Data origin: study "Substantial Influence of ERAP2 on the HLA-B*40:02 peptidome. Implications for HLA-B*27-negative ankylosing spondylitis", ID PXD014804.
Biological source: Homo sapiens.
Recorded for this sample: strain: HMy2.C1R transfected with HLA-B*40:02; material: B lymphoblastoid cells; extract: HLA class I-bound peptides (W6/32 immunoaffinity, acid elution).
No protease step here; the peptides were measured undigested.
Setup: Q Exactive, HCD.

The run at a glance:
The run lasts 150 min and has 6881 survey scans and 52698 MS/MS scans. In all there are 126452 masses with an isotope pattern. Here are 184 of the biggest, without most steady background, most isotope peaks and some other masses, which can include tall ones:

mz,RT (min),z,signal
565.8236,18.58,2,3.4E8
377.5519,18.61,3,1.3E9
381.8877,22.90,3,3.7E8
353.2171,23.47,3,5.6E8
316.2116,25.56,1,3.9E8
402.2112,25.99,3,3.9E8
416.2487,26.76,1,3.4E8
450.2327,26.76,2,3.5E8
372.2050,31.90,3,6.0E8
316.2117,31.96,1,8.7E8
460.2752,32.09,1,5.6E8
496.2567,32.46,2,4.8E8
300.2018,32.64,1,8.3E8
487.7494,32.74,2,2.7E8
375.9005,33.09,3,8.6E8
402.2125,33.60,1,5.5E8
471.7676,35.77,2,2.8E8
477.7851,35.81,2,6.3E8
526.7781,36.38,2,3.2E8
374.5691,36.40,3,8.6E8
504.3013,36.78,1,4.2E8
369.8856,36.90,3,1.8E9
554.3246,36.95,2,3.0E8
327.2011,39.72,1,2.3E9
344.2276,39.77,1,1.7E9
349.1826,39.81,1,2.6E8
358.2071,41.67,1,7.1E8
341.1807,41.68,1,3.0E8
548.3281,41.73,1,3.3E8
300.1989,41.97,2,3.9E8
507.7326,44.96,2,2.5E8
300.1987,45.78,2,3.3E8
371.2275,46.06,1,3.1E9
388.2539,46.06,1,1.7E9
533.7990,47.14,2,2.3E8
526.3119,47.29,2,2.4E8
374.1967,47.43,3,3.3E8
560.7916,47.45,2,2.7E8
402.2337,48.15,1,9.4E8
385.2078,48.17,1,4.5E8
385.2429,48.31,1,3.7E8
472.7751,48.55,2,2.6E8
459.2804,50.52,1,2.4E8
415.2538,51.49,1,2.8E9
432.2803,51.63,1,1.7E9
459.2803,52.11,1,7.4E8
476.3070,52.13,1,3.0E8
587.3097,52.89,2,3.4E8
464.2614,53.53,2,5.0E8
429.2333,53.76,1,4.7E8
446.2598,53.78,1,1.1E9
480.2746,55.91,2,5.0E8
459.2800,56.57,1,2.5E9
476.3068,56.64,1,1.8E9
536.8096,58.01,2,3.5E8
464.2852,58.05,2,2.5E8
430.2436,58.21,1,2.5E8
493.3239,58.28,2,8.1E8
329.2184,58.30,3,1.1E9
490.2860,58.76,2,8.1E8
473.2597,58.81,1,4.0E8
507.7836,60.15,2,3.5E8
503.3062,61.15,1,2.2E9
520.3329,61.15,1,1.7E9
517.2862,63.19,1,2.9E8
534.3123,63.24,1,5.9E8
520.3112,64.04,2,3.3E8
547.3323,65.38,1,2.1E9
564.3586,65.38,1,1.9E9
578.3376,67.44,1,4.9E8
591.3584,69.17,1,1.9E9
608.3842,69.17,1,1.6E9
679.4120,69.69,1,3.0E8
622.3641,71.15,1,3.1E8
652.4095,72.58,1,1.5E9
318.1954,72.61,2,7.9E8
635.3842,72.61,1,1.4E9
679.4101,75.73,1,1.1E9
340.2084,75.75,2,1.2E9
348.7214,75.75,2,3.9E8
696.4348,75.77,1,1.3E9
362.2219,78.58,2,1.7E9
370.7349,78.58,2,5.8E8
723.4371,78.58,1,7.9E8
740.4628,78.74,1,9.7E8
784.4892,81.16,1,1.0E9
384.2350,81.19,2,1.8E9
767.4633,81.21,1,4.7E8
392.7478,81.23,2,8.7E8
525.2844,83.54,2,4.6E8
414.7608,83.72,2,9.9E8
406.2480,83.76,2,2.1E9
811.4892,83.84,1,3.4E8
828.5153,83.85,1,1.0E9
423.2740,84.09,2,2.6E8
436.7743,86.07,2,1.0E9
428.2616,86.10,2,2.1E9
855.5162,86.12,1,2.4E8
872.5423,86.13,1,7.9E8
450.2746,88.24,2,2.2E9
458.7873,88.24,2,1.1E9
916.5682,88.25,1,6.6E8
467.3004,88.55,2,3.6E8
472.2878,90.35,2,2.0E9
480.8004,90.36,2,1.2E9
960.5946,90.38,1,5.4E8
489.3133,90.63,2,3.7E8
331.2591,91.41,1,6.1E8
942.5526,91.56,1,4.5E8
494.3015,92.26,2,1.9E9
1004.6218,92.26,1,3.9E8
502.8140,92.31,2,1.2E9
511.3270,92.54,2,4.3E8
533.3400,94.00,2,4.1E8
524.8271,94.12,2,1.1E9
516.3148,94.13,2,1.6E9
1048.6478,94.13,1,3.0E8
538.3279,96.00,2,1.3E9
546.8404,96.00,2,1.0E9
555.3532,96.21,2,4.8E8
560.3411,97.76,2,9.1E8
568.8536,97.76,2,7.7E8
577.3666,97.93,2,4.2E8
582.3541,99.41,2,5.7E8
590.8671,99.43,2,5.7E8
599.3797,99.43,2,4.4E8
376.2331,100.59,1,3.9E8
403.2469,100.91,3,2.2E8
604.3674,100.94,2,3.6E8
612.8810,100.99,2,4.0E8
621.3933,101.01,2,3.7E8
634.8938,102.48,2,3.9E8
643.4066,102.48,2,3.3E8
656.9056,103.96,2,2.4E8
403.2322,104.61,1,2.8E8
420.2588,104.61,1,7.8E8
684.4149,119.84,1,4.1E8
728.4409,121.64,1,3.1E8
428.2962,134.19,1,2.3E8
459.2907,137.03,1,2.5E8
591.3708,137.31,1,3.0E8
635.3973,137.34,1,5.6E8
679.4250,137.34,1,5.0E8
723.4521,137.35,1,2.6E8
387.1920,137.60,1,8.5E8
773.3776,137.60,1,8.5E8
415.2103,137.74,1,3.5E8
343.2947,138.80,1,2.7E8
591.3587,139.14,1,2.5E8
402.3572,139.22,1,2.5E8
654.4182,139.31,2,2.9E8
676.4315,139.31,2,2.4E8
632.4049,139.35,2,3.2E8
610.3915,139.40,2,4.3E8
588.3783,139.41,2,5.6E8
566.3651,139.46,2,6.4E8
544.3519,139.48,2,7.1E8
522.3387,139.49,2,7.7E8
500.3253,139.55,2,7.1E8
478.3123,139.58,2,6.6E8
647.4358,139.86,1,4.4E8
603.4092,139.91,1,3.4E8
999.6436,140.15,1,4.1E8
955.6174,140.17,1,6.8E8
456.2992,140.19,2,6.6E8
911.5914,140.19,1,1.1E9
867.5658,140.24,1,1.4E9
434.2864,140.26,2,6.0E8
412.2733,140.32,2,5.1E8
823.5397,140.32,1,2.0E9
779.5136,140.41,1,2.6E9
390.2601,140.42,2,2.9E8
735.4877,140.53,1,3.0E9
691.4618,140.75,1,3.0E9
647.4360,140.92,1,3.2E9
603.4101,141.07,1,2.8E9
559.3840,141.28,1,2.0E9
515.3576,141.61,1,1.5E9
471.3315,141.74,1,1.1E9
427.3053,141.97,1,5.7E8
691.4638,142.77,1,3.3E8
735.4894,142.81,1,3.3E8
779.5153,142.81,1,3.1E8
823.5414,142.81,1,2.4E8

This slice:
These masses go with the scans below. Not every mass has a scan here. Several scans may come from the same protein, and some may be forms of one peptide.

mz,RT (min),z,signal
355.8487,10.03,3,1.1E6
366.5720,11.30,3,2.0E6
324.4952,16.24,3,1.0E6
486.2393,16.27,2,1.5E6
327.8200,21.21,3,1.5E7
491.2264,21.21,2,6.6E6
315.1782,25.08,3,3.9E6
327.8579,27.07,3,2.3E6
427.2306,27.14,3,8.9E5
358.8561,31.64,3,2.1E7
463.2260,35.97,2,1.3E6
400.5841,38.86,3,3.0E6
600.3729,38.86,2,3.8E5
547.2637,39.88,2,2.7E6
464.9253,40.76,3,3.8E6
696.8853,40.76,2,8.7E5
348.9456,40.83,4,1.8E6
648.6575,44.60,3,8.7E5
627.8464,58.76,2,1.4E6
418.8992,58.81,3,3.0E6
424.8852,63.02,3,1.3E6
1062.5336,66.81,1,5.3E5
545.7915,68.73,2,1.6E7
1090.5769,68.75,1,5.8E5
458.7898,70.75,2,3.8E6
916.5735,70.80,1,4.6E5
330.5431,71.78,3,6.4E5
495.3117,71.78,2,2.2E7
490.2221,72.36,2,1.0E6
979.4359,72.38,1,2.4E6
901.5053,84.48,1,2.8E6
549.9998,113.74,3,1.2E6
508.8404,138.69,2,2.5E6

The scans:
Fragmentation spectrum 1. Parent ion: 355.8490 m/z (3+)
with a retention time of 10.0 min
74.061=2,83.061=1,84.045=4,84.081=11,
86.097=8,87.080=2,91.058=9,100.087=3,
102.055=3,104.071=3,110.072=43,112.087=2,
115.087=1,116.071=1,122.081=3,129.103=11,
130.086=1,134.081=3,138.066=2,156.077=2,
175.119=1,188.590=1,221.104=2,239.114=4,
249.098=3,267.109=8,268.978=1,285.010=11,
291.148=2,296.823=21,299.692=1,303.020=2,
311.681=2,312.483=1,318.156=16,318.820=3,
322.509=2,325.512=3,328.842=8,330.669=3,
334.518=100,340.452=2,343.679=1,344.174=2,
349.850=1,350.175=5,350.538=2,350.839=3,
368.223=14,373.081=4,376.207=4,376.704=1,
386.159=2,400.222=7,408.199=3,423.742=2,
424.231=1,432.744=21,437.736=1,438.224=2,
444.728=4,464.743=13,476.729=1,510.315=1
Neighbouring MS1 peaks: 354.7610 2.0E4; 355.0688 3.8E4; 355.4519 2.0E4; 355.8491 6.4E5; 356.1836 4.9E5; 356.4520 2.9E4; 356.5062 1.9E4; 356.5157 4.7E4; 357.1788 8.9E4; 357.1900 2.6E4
Suggested sequence: HEHAM(+15.99)RRL (75%)
Protein: Small integral membrane protein 14 (SMIM14, Q96QK8), if the peptide is right
Explained peaks:
mz,ion
84.045,Imm-E-H2O
86.097,Imm-L/I
102.055,Imm-E
110.072,Imm-H
112.087,Imm-R-NH3
239.114,a2
249.098,b2-H2O
267.109,b2
334.518,parent-CH4SO+++
349.850,parent-H2O+++
350.175,parent-NH3+++
368.223,y6-CH4SO++
386.159,b3-H2O
400.222,y6++
432.744,y7-CH4SO++
464.743,y7++

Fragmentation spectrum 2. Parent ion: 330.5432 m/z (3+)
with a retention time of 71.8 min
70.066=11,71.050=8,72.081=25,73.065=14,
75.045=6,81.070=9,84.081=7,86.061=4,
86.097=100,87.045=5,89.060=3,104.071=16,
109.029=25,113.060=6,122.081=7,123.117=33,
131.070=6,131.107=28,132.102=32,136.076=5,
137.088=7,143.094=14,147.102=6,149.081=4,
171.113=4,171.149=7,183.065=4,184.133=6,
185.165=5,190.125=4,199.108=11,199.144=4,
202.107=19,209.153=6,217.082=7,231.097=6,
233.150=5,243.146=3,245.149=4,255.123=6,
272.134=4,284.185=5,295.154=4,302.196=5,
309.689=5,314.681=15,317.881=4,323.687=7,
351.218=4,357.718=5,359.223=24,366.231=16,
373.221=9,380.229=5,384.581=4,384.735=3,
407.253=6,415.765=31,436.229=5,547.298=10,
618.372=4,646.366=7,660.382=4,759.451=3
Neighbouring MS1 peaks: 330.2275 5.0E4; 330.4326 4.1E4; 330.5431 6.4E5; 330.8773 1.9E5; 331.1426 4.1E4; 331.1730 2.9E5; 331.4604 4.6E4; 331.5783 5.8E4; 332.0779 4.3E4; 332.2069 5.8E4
Suggested sequence: RDFKVVLL (90%)
Protein: Replication factor C subunit 3 (RFC3, P40938)
Explained peaks:
mz,ion
72.081,Imm-V
84.081,Imm-K-NH3
86.097,Imm-L/I
132.102,y1
272.134,b2
314.681,b5-H2O++
323.687,b5++
373.221,b6++
547.298,b4
618.372,a5
646.366,b5

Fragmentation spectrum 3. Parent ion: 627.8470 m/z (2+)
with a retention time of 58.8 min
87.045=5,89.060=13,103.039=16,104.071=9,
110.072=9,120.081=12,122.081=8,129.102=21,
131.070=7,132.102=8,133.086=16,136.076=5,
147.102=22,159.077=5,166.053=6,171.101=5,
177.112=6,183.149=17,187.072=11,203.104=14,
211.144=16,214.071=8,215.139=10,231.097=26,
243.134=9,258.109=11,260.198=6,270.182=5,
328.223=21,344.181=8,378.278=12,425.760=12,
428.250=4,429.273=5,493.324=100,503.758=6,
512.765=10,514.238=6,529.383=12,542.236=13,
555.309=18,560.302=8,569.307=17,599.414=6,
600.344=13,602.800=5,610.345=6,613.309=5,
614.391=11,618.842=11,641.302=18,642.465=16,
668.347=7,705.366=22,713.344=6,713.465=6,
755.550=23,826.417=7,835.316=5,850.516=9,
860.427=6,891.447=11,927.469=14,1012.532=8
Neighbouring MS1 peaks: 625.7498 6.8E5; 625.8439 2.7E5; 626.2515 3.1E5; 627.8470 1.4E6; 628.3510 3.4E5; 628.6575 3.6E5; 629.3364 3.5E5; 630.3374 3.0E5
Suggested sequence: GEAFHVGKTPIV (99%)
Protein: Alpha-2-HS-glycoprotein (AHSG, P12763, Bos taurus), a common contaminant
Explained peaks:
mz,ion
110.072,Imm-H
120.081,Imm-F
159.077,a2
187.072,b2
258.109,b3
328.223,y3
425.760,y8++
429.273,y4
503.758,b10-H2O++
512.765,b10++
514.238,a5
542.236,b5
560.302,b11-H2O++
569.307,b11++
613.309,a6
614.391,y6
618.842,parent-H2O++
641.302,b6
713.465,y7
826.417,b8
850.516,y8
927.469,b9

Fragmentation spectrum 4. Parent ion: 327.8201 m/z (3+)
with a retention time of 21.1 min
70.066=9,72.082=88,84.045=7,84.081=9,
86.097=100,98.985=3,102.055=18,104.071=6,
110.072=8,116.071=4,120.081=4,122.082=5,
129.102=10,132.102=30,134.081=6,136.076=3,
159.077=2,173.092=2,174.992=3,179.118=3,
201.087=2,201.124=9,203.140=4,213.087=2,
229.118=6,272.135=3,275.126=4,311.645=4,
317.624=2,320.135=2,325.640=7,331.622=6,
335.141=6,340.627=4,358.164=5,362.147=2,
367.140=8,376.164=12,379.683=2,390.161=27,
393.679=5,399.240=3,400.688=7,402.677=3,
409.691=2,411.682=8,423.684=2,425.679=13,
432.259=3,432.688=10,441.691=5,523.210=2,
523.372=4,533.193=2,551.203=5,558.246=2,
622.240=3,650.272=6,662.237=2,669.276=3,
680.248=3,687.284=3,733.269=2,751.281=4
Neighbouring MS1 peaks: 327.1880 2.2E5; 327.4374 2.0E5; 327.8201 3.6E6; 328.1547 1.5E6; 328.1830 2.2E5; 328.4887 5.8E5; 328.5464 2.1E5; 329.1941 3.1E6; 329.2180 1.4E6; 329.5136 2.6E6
Suggested sequence: VEM(+15.99)HHEAL (99%)
Protein: Elongation factor 1-alpha 1 (EEF1A1, P68104) (or a close relative)
Explained peaks:
mz,ion
72.082,Imm-V
84.045,Imm-E-H2O
86.097,Imm-L/I
102.055,Imm-E
110.072,Imm-H
132.102,y1
173.092,internal EA-CO
201.087,internal EA
201.124,a2
203.140,y2
229.118,b2
275.126,internal HH
325.640,b5++
390.161,b6++
409.691,y7-CH4SO++
425.679,b7++
432.688,y7-H2O++
441.691,y7++
551.203,internal EM(+15.99)HH
650.272,b5

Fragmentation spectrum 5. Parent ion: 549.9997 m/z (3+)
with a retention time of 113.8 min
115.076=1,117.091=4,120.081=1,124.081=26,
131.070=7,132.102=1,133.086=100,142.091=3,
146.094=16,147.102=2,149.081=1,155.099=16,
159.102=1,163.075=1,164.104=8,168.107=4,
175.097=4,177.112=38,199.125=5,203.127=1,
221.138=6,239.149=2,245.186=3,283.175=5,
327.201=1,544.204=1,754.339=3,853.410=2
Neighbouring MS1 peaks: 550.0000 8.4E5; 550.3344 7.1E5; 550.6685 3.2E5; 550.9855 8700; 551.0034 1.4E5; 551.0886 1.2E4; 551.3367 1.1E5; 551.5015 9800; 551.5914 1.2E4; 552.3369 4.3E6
Suggested sequence: unidentified

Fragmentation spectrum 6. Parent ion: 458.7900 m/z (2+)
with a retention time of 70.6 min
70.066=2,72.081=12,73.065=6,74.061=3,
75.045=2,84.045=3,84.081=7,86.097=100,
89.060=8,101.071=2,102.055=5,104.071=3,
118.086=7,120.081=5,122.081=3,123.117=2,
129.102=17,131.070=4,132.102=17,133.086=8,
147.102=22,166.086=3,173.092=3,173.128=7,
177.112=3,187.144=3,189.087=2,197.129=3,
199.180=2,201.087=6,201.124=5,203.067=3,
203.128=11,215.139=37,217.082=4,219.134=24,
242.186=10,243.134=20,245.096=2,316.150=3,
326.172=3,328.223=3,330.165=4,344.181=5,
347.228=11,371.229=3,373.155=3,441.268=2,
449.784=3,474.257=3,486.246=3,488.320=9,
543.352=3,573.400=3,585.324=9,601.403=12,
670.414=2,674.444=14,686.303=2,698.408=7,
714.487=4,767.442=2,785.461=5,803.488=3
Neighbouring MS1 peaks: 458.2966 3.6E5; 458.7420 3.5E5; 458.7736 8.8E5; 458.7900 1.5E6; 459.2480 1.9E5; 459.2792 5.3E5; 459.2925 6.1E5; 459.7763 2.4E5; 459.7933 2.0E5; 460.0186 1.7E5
Suggested sequence: LETIIKSL (95%)
Protein: Epidermal growth factor receptor substrate 15-like 1 (EPS15L1, Q9UBC2)
Explained peaks:
mz,ion
74.061,Imm-T
84.045,Imm-E-H2O
84.081,Imm-K-NH3
86.097,Imm-L/I
102.055,Imm-E
132.102,y1
201.124,y2-H2O
215.139,a2
219.134,y2
242.186,internal IK
243.134,b2
326.172,b3-H2O
328.223,internal TII
344.181,b3
347.228,y3
449.784,parent-H2O++
573.400,y5
674.444,y6
803.488,y7

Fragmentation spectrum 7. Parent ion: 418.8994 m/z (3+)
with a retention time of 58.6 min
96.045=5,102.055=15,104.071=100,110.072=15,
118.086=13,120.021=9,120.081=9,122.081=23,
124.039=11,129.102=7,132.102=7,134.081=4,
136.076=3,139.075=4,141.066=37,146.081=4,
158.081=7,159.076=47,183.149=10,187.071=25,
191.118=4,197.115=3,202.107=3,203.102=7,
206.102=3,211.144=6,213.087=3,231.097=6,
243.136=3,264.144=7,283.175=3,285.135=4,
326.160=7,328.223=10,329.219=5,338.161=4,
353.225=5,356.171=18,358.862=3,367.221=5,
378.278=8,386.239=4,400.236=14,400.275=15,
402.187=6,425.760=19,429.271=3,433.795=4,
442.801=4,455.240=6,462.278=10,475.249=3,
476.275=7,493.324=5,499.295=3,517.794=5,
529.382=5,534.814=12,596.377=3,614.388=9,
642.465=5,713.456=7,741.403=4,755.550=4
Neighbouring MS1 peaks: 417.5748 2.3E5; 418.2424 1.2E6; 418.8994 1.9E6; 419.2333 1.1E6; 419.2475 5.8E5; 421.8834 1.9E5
Same neutral mass as scan 3, at another charge and at about the same time. Recurring here: scan 3's b2, y3, y4, y6, y7 and y8++.
Suggested sequence: GEAFHVGKTPIV (99%)
Protein: Alpha-2-HS-glycoprotein (AHSG, P12763, Bos taurus), a common contaminant
Explained peaks:
mz,ion
102.055,Imm-E
110.072,Imm-H
118.086,y1
120.081,Imm-F
159.076,a2
187.071,b2
328.223,y3
356.171,internal AFH
386.239,internal VGKT
425.760,y8++
429.271,y4
455.240,internal AFHV
499.295,y9++
534.814,y10++
596.377,y6-H2O
614.388,y6
713.456,y7

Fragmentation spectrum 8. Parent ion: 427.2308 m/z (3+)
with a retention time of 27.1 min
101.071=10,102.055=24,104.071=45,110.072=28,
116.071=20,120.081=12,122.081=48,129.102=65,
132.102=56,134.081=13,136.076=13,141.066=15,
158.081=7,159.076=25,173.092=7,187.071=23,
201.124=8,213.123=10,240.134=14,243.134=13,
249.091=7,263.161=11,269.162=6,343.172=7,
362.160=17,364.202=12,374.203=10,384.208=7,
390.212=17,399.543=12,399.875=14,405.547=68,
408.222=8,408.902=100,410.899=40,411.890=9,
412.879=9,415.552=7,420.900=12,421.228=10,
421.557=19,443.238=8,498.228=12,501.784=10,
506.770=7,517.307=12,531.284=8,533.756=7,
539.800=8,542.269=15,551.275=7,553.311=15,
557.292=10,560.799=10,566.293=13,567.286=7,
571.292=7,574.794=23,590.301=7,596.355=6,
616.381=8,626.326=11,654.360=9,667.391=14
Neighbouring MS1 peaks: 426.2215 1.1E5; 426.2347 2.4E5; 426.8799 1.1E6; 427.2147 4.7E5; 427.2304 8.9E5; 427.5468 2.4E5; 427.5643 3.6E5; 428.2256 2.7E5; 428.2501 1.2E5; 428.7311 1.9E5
Suggested sequence: GERPLTKDNHL (99%)
Protein: Endoplasmic reticulum chaperone BiP (HSPA5, P11021)
Explained peaks:
mz,ion
102.055,Imm-E
110.072,Imm-H
132.102,y1
159.076,a2
187.071,b2
269.162,y2
343.172,b3
408.222,y10+++
421.228,parent-H2O+++
421.557,parent-NH3+++
498.228,y4
553.311,b5
574.794,b10++
626.326,y5
654.360,b6

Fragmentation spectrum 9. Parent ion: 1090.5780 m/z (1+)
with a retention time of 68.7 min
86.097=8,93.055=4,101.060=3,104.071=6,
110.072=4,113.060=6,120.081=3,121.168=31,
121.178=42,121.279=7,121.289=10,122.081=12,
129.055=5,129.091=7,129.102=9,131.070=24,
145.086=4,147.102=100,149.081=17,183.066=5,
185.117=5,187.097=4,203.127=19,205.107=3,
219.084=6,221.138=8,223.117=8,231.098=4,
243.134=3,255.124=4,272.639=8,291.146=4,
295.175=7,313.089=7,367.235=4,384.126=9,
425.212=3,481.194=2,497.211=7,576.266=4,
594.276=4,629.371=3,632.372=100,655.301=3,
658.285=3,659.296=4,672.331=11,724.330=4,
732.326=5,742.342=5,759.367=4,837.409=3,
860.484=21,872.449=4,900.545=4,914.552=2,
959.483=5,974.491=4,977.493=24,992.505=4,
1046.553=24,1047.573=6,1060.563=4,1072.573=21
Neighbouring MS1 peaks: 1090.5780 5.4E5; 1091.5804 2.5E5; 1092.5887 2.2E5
Suggested sequence: TEIDGRSISL (99%)
Protein: Nucleolin (NCL, P19338)
Explained peaks:
mz,ion
86.097,Imm-L/I
231.098,b2
632.372,y6
655.301,b6-NH3
672.331,b6
742.342,b7-NH3
759.367,b7
860.484,y8
872.449,b8
959.483,b9
1072.573,parent-H2O

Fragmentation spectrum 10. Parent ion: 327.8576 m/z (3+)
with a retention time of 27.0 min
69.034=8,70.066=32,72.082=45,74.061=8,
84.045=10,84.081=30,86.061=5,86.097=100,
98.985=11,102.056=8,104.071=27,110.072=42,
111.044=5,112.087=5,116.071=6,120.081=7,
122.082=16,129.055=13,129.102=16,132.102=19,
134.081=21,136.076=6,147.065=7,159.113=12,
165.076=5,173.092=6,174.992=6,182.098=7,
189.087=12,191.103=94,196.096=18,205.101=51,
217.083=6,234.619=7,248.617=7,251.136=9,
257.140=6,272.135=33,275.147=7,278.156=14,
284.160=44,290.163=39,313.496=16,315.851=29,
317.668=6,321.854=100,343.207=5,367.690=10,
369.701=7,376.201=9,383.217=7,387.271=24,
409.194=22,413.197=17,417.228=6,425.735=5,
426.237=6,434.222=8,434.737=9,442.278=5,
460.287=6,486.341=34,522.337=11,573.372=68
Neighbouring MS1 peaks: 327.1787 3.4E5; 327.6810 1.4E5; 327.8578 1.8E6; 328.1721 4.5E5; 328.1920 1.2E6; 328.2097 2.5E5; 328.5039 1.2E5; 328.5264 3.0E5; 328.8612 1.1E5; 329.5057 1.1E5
Suggested sequence: RDHSVRVL (99%)
Protein: Lipid droplet-regulating VLDL assembly factor AUP1 (AUP1, Q9Y679)
Explained peaks:
mz,ion
72.082,Imm-V
86.097,Imm-L/I
110.072,Imm-H
112.087,Imm-R-NH3
132.102,y1
196.096,b3-H2O++
205.101,b3++
248.617,b4++
272.135,b2
321.854,parent-H2O+++
343.207,internal SVR
367.690,b6-NH3++
376.201,b6++
387.271,y3
409.194,b3
425.735,b7++
442.278,internal SVRV
486.341,y4
573.372,y5

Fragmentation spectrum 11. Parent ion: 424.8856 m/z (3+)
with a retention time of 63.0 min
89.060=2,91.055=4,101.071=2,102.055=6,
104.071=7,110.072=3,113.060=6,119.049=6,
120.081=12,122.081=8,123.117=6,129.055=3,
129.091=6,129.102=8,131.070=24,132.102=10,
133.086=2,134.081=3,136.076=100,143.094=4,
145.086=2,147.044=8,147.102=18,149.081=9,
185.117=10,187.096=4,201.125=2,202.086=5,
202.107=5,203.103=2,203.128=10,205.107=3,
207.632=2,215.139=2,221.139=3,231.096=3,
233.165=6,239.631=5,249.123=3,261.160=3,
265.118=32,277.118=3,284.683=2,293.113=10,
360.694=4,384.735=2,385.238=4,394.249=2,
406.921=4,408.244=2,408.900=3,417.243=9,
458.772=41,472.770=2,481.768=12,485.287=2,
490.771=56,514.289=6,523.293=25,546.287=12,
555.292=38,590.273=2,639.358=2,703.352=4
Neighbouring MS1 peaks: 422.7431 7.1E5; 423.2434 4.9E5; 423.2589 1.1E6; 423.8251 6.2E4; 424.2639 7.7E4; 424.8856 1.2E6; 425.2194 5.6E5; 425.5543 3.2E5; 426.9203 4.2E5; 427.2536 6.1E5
Suggested sequence: YEFILERRM(+15.99) (99%)
Protein: Interferon-related developmental regulator 1 (IFRD1, O00458)
Explained peaks:
mz,ion
102.055,Imm-E
120.081,Imm-F
136.076,Imm-Y
207.632,y3-CH4SO++
233.165,internal FI-CO
239.631,y3++
249.123,internal EF-CO
261.160,internal FI
265.118,a2
277.118,internal EF
293.113,b2
360.694,y5++
458.772,y7-CH4SO++
481.768,y7-H2O++
490.771,y7++
523.293,y8-CH4SO++
546.287,y8-H2O++
555.292,y8++
590.273,y4-NH3
703.352,y5-NH3

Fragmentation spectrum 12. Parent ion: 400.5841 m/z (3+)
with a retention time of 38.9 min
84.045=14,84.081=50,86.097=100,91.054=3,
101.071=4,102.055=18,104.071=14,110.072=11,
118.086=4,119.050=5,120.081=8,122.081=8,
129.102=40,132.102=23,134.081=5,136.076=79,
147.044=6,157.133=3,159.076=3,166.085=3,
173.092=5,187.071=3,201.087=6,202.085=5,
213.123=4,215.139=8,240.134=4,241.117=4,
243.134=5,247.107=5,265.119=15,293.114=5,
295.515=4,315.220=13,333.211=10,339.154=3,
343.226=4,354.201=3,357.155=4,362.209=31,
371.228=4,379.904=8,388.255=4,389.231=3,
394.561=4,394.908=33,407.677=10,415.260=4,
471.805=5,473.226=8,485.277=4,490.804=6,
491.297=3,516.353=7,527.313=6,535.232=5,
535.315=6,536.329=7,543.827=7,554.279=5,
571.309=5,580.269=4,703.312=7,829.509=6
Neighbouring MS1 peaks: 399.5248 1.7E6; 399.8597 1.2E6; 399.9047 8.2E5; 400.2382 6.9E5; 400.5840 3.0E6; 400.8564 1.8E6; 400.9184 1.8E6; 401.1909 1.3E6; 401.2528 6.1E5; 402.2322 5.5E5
Suggested sequence: KEIAELKKQL (99%)
Protein: Eukaryotic translation initiation factor 2-alpha kinase 1 (EIF2AK1, Q9BQI3)
Explained peaks:
mz,ion
84.045,Imm-E-H2O
84.081,Imm-K-NH3
86.097,Imm-L/I
101.071,Imm-Q
102.055,Imm-E
132.102,y1
213.123,b4-NH3++
240.134,b2-H2O
241.117,b2-NH3
243.134,y2-NH3
315.220,y5++
354.201,b3-NH3
371.228,b3
388.255,y3
394.908,parent-NH3+++
415.260,y7++
471.805,y8++
516.353,y4
527.313,y9-H2O++
536.329,y9++
554.279,b5-NH3
571.309,b5
829.509,y7

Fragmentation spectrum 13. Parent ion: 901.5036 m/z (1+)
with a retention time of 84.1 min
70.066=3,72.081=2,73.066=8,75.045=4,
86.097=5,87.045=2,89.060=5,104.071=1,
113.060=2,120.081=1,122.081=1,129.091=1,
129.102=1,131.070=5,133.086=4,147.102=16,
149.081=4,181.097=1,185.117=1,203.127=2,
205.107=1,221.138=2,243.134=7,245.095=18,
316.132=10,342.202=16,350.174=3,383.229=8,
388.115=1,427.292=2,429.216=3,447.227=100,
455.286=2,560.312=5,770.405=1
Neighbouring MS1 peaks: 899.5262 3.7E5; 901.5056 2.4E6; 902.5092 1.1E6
Suggested sequence: LEVIPM(+15.99)AL (99%)
Protein: T-complex protein 1 subunit epsilon (CCT5, P48643)
Explained peaks:
mz,ion
70.066,Imm-P
72.081,Imm-V
86.097,Imm-L/I
243.134,b2
245.095,internal PM(+15.99)
316.132,internal PM(+15.99)A
342.202,b3
350.174,y3
383.229,y4-CH4SO
427.292,a4
429.216,y4-H2O
447.227,y4
455.286,b4
560.312,y5
770.405,b7

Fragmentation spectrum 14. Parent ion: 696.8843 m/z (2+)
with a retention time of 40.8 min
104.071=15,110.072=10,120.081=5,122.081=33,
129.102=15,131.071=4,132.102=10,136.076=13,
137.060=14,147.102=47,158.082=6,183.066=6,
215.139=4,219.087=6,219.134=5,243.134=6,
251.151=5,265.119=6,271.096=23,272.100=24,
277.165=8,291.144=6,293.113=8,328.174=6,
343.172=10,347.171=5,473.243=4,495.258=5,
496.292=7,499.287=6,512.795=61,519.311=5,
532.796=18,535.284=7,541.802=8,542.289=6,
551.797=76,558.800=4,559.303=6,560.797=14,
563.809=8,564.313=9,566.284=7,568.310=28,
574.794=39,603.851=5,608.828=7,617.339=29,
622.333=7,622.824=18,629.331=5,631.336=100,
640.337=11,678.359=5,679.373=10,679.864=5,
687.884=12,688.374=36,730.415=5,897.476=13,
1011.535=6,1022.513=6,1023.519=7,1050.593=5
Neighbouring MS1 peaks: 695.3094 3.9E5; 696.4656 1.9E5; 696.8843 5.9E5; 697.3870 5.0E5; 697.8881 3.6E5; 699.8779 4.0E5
Relative to scan 8, this peptide measures about 113.08 Da heavier. Recurring here: that scan's b3, b10++ and y1.
Suggested sequence: GERPLTKDNHLL (99%)
Protein: Endoplasmic reticulum chaperone BiP (HSPA5, P11021)
Explained peaks:
mz,ion
110.072,Imm-H
132.102,y1
343.172,b3
496.292,y4
566.284,b10-NH3++
574.794,b10++
603.851,y10++
622.333,b11-H2O++
622.824,b11-NH3++
631.336,b11++
687.884,parent-H2O++
688.374,parent-NH3++
897.476,b8
1050.593,y9

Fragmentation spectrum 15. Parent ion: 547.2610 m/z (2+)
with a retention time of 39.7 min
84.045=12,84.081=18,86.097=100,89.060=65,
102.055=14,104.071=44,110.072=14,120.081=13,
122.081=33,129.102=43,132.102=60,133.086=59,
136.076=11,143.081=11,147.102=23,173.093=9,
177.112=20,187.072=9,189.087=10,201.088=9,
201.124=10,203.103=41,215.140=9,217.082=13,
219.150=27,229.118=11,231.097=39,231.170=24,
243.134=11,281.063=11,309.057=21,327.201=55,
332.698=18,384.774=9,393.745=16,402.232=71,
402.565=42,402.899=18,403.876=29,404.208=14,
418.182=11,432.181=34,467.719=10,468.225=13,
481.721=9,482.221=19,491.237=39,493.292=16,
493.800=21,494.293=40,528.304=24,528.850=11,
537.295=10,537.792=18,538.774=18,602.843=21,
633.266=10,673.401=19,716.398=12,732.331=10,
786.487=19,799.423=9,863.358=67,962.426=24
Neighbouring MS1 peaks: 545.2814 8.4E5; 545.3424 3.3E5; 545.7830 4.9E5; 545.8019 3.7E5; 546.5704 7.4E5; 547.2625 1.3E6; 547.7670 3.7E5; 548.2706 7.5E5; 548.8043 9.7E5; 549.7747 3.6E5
Suggested sequence: TEM(+15.99)ERAEVL (90%)
Protein: Eukaryotic translation initiation factor 2-alpha kinase 1 (EIF2AK1, Q9BQI3)
Explained peaks:
mz,ion
84.045,Imm-E-H2O
86.097,Imm-L/I
102.055,Imm-E
132.102,y1
203.103,a2
231.097,b2
231.170,y2
432.181,b7++
481.721,b8++
716.398,y6
863.358,b7
962.426,b8

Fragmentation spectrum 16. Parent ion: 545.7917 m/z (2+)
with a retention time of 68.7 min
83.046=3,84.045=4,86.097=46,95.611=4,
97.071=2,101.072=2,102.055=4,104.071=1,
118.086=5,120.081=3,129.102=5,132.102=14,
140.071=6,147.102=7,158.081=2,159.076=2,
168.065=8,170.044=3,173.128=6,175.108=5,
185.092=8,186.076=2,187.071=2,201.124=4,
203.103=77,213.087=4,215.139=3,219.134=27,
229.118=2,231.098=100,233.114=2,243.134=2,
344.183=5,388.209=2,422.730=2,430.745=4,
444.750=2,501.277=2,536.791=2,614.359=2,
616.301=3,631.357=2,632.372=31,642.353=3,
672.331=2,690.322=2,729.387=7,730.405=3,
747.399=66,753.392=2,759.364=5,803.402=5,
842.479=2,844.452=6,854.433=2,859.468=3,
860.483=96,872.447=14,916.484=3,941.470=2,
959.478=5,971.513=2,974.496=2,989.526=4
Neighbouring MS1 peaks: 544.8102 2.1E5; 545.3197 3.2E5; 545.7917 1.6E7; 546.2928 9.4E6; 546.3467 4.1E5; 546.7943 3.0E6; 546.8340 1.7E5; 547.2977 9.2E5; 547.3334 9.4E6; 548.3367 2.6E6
The same neutral mass as scan 9, in a different charge state and at about the same time. Shared peaks include that scan's b2, b6, b7, b8, b9, y6 and y8.
Suggested sequence: TEIDGRSISL (99%)
Protein: Nucleolin (NCL, P19338)
Explained peaks:
mz,ion
84.045,Imm-E-H2O
86.097,Imm-L/I
102.055,Imm-E
132.102,y1
201.124,y2-H2O
203.103,a2
213.087,b2-H2O
215.139,internal EI-CO
219.134,y2
229.118,internal ID
231.098,b2
243.134,internal EI
344.183,b3
430.745,y8++
614.359,y6-H2O
632.372,y6
672.331,b6
729.387,y7-H2O
747.399,y7
759.364,b7
842.479,y8-H2O
844.452,a8
854.433,b8-H2O
860.483,y8
872.447,b8
941.470,b9-H2O
959.478,b9
971.513,y9-H2O
989.526,y9

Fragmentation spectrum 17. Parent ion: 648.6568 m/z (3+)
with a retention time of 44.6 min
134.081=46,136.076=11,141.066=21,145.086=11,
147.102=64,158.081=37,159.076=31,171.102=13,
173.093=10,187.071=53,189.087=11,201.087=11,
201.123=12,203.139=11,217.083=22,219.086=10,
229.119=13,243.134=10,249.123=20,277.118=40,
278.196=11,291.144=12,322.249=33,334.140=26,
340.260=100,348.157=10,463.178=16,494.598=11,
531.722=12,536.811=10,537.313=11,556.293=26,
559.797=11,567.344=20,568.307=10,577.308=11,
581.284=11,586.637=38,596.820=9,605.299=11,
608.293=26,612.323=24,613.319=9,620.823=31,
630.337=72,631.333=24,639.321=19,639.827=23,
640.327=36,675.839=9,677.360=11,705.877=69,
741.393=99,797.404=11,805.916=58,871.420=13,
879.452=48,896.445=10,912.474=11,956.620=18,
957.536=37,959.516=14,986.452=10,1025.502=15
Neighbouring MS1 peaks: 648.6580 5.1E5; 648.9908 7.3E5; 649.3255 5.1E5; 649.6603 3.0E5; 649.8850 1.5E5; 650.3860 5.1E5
Suggested sequence: GEFEAGISKNGQTREHAL (99%)
Protein: Elongation factor 1-alpha 1 (EEF1A1, P68104) (or a close relative)
Explained peaks:
mz,ion
159.076,a2
187.071,b2
203.139,y2
334.140,b3
348.157,internal FEA
463.178,b4
568.307,y10-H2O++
577.308,y10++
586.637,y16+++
620.823,y11++
677.360,y12++
705.877,y13++
741.393,y14++
797.404,y15-NH3++
805.916,y15++
871.420,b16++
879.452,y16++

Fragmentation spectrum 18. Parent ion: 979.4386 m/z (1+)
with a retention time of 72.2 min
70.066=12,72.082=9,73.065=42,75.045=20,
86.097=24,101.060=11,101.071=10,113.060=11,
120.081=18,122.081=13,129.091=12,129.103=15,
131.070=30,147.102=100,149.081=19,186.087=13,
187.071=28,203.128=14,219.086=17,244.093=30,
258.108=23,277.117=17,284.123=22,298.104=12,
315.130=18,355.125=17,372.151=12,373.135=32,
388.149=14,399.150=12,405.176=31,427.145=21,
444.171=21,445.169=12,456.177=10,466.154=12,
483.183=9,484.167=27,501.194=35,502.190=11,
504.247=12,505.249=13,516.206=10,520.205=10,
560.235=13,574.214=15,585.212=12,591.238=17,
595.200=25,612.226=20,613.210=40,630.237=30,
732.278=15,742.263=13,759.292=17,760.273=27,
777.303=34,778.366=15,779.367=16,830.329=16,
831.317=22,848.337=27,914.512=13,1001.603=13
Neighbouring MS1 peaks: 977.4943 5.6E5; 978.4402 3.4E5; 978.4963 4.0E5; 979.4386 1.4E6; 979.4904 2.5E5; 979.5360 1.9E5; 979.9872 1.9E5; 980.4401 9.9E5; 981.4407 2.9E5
Suggested sequence: GEANEEFAL (99%)
Protein: Lipid droplet-regulating VLDL assembly factor AUP1 (AUP1, Q9Y679)
Explained peaks:
mz,ion
86.097,Imm-L/I
120.081,Imm-F
187.071,b2
258.108,b3
315.130,internal EAN
355.125,b4-NH3
372.151,b4
373.135,internal NEE
444.171,internal EANE
483.183,b5-H2O
484.167,b5-NH3
501.194,b5
520.205,internal NEEF
612.226,b6-H2O
613.210,b6-NH3
630.237,b6
759.292,b7-H2O
760.273,b7-NH3
777.303,b7
830.329,b8-H2O
831.317,b8-NH3
848.337,b8

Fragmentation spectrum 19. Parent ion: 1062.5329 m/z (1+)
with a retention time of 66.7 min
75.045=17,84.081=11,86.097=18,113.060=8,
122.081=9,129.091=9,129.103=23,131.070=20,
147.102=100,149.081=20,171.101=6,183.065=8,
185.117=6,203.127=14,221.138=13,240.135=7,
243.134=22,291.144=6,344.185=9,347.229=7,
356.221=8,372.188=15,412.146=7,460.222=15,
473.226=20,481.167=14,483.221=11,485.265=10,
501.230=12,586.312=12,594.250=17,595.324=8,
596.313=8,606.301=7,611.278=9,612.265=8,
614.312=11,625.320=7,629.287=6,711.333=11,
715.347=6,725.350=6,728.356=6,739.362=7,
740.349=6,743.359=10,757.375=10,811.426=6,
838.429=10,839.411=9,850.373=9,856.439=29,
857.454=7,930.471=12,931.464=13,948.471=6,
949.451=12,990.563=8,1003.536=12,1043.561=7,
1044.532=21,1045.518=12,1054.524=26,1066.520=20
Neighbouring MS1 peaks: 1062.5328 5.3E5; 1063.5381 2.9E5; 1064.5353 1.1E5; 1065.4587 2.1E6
Suggested sequence: LEIEGTNVST (99%)
Protein: Cilia- and flagella-associated protein 20 (CFAP20, Q9Y6A4)
Explained peaks:
mz,ion
86.097,Imm-L/I
243.134,b2
356.221,b3
372.188,internal GTNV
485.265,b4
625.320,b6-H2O
739.362,b7-H2O
740.349,b7-NH3
757.375,b7
838.429,b8-H2O
839.411,b8-NH3
856.439,b8
949.451,y9
1044.532,parent-H2O
1045.518,parent-NH3

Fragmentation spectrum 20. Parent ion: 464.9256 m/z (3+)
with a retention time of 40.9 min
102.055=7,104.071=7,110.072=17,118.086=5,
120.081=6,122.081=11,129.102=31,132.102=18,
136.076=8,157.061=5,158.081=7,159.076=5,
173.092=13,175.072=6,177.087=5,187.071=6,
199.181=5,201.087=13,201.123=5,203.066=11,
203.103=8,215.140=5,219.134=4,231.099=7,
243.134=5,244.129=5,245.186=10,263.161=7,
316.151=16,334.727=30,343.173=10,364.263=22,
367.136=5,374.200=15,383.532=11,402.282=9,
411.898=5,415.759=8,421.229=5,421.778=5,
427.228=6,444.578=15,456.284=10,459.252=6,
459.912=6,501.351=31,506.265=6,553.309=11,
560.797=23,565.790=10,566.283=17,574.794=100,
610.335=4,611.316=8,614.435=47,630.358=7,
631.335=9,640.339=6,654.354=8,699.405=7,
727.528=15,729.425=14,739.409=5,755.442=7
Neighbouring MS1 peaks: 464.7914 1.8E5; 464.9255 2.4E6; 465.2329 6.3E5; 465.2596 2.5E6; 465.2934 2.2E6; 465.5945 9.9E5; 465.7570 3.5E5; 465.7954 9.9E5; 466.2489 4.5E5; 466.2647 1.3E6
The same neutral mass as scan 14, in a different charge state and at about the same time. Shared peaks include scan 14's b3, b10++, b11++ and y1.
Suggested sequence: GERPLTKDNHLL (99%)
Protein: Endoplasmic reticulum chaperone BiP (HSPA5, P11021)
Explained peaks:
mz,ion
102.055,Imm-E
110.072,Imm-H
132.102,y1
159.076,a2
187.071,b2
245.186,y2
343.173,b3
367.136,internal DNH
459.252,parent-NH3+++
506.265,b9++
553.309,b5
565.790,b10-H2O++
566.283,b10-NH3++
574.794,b10++
611.316,y5
631.335,b11++
654.354,b6
739.409,y6
Another precursor seems to contribute: SDILVRKV [z=2] - y1 118.086, b2 203.066, b3 316.151, y3 402.282, y4 501.351, y5 614.435

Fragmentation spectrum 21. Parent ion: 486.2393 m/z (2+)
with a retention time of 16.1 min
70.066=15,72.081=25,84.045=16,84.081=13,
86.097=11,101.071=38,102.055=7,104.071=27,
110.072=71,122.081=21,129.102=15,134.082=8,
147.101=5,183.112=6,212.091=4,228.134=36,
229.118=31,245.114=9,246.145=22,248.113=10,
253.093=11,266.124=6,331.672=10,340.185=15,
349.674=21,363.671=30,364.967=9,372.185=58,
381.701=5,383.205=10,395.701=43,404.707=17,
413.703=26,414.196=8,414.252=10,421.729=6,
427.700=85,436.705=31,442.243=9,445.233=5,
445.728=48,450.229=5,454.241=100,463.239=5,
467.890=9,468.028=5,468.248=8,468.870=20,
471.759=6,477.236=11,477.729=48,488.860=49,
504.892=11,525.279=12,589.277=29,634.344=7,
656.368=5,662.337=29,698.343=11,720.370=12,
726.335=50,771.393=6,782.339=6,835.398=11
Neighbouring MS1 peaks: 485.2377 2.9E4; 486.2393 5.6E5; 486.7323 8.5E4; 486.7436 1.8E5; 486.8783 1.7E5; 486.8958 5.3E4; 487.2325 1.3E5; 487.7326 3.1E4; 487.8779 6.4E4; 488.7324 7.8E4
Suggested sequence: REGVM(+15.99)HQV (95%)
Protein: E3 ubiquitin-protein ligase TRIP12 (TRIP12, Q14669)
Explained peaks:
mz,ion
72.081,Imm-V
84.045,Imm-E-H2O
101.071,Imm-Q
102.055,Imm-E
110.072,Imm-H
228.134,y2-H2O
229.118,y2-NH3
246.145,y2
363.671,b6++
383.205,y3
427.700,b7++
442.243,b4
454.241,parent-CH4SO++
477.236,parent-H2O++
477.729,parent-NH3++
525.279,b5-CH4SO
589.277,b5
662.337,b6-CH4SO
698.343,a6
726.335,b6

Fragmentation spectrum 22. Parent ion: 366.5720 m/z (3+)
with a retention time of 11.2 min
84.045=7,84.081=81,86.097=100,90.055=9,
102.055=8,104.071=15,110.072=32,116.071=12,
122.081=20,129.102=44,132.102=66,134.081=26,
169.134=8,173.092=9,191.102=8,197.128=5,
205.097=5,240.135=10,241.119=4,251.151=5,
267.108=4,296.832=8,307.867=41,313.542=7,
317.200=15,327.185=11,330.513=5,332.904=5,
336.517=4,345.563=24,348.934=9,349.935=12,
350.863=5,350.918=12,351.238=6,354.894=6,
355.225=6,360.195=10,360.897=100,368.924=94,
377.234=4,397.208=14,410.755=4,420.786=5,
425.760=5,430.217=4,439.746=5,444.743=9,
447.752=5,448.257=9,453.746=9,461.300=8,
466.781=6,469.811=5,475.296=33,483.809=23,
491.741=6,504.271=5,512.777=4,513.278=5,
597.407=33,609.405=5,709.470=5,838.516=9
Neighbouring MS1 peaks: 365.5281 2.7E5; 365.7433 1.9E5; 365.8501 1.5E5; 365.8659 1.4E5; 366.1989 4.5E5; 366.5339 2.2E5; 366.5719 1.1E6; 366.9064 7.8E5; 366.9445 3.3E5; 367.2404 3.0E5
Suggested sequence: KEKKQKPVL (90%)
Protein: Kinectin (KTN1, Q86UP2)
Explained peaks:
mz,ion
84.045,Imm-E-H2O
84.081,Imm-K-NH3
86.097,Imm-L/I
102.055,Imm-E
132.102,y1
240.135,b2-H2O
241.119,b2-NH3
360.897,parent-NH3+++
377.234,b6-NH3++
420.786,y7++
425.760,b7-NH3++
475.296,b8-NH3++
483.809,b8++

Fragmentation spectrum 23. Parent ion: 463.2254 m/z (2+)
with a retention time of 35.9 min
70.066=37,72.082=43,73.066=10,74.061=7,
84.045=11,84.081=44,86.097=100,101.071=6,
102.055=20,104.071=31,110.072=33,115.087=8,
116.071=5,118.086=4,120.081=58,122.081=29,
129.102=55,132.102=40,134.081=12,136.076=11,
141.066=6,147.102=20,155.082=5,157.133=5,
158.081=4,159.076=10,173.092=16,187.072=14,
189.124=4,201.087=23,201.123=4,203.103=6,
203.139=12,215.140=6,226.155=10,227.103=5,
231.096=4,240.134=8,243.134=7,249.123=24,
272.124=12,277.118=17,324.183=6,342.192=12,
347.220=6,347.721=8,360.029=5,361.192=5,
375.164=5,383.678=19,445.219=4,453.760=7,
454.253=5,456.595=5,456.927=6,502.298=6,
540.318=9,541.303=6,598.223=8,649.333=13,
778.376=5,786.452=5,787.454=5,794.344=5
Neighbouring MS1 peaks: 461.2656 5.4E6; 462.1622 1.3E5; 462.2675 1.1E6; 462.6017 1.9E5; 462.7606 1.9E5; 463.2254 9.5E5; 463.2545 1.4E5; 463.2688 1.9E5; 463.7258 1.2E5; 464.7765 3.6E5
Suggested sequence: FEM(+15.99)NGKAL (70%); or FEGKNM(+15.99)AL (25%)
Another sequence also explains some of the peaks.
Protein: Transcription factor ETV6 (ETV6, P41212), if the peptide is right
Explained peaks under the best match:
mz,ion
84.045,Imm-E-H2O
84.081,Imm-K-NH3
86.097,Imm-L/I
102.055,Imm-E
120.081,Imm-F
132.102,y1
203.139,y2
249.123,a2
277.118,b2
502.298,y5
649.333,y6
778.376,y7
794.344,b7

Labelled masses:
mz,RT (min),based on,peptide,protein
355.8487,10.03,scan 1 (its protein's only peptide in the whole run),HEHAM(+15.99)RRL (uncertain),"SMIM14, if the peptide is right (rests on one peptide)"
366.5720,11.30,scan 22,KEKKQKPVL,KTN1
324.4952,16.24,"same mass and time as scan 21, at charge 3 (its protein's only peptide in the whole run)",REGVM(+15.99)HQV,TRIP12 (rests on one peptide)
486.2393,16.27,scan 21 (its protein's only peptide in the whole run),REGVM(+15.99)HQV,TRIP12 (rests on one peptide)
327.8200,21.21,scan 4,VEM(+15.99)HHEAL,EEF1A1 (or a close relative)
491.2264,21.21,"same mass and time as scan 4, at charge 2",VEM(+15.99)HHEAL,EEF1A1 (or a close relative)
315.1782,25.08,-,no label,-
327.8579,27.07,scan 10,RDHSVRVL,AUP1
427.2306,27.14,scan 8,GERPLTKDNHL,HSPA5
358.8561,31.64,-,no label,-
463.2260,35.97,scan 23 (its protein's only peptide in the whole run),FEM(+15.99)NGKAL (uncertain),"ETV6, if the peptide is right (rests on one peptide)"
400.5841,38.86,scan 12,KEIAELKKQL,EIF2AK1
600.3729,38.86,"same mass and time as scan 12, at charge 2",KEIAELKKQL,EIF2AK1
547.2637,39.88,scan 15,TEM(+15.99)ERAEVL,EIF2AK1
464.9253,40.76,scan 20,GERPLTKDNHLL,HSPA5
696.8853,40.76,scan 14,GERPLTKDNHLL,HSPA5
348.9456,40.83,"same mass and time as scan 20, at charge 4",GERPLTKDNHLL,HSPA5
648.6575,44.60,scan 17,GEFEAGISKNGQTREHAL,EEF1A1 (or a close relative)
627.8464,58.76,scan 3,GEAFHVGKTPIV,"AHSG of Bos taurus, a contaminant"
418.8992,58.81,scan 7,GEAFHVGKTPIV,"AHSG of Bos taurus, a contaminant"
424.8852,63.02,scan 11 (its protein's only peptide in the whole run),YEFILERRM(+15.99),IFRD1 (rests on one peptide)
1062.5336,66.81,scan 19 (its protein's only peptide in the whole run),LEIEGTNVST,CFAP20 (rests on one peptide)
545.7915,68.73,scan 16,TEIDGRSISL,NCL
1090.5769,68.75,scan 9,TEIDGRSISL,NCL
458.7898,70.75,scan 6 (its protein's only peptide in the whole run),LETIIKSL,EPS15L1 (rests on one peptide)
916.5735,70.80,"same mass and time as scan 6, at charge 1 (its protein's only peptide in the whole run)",LETIIKSL,EPS15L1 (rests on one peptide)
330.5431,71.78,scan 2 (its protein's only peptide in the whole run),RDFKVVLL,RFC3 (rests on one peptide)
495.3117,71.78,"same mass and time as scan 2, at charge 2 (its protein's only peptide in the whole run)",RDFKVVLL,RFC3 (rests on one peptide)
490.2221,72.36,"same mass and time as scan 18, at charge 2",GEANEEFAL,AUP1
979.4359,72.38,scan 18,GEANEEFAL,AUP1
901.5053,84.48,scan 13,LEVIPM(+15.99)AL,CCT5
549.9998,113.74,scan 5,no label,-
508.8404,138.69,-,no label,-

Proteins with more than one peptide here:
- Scans 4 and 17: 2 peptides of Elongation factor 1-alpha 1 (EEF1A1, P68104). These scans cover residues 121-138 and 292-299 of its 462 residues. Each could also come from a close relative.
- Scans 8, 14 and 20: 2 peptides of Endoplasmic reticulum chaperone BiP (HSPA5, P11021). These scans cover residues 468-479 of its 654 residues.
- Scans 10 and 18: 2 peptides of Lipid droplet-regulating VLDL assembly factor AUP1 (AUP1, Q9Y679). These scans cover residues 85-92 and 234-242 of its 410 residues.
- Scans 12 and 15: 2 peptides of Eukaryotic translation initiation factor 2-alpha kinase 1 (EIF2AK1, Q9BQI3). These scans cover residues 529-537 and 602-611 of its 630 residues.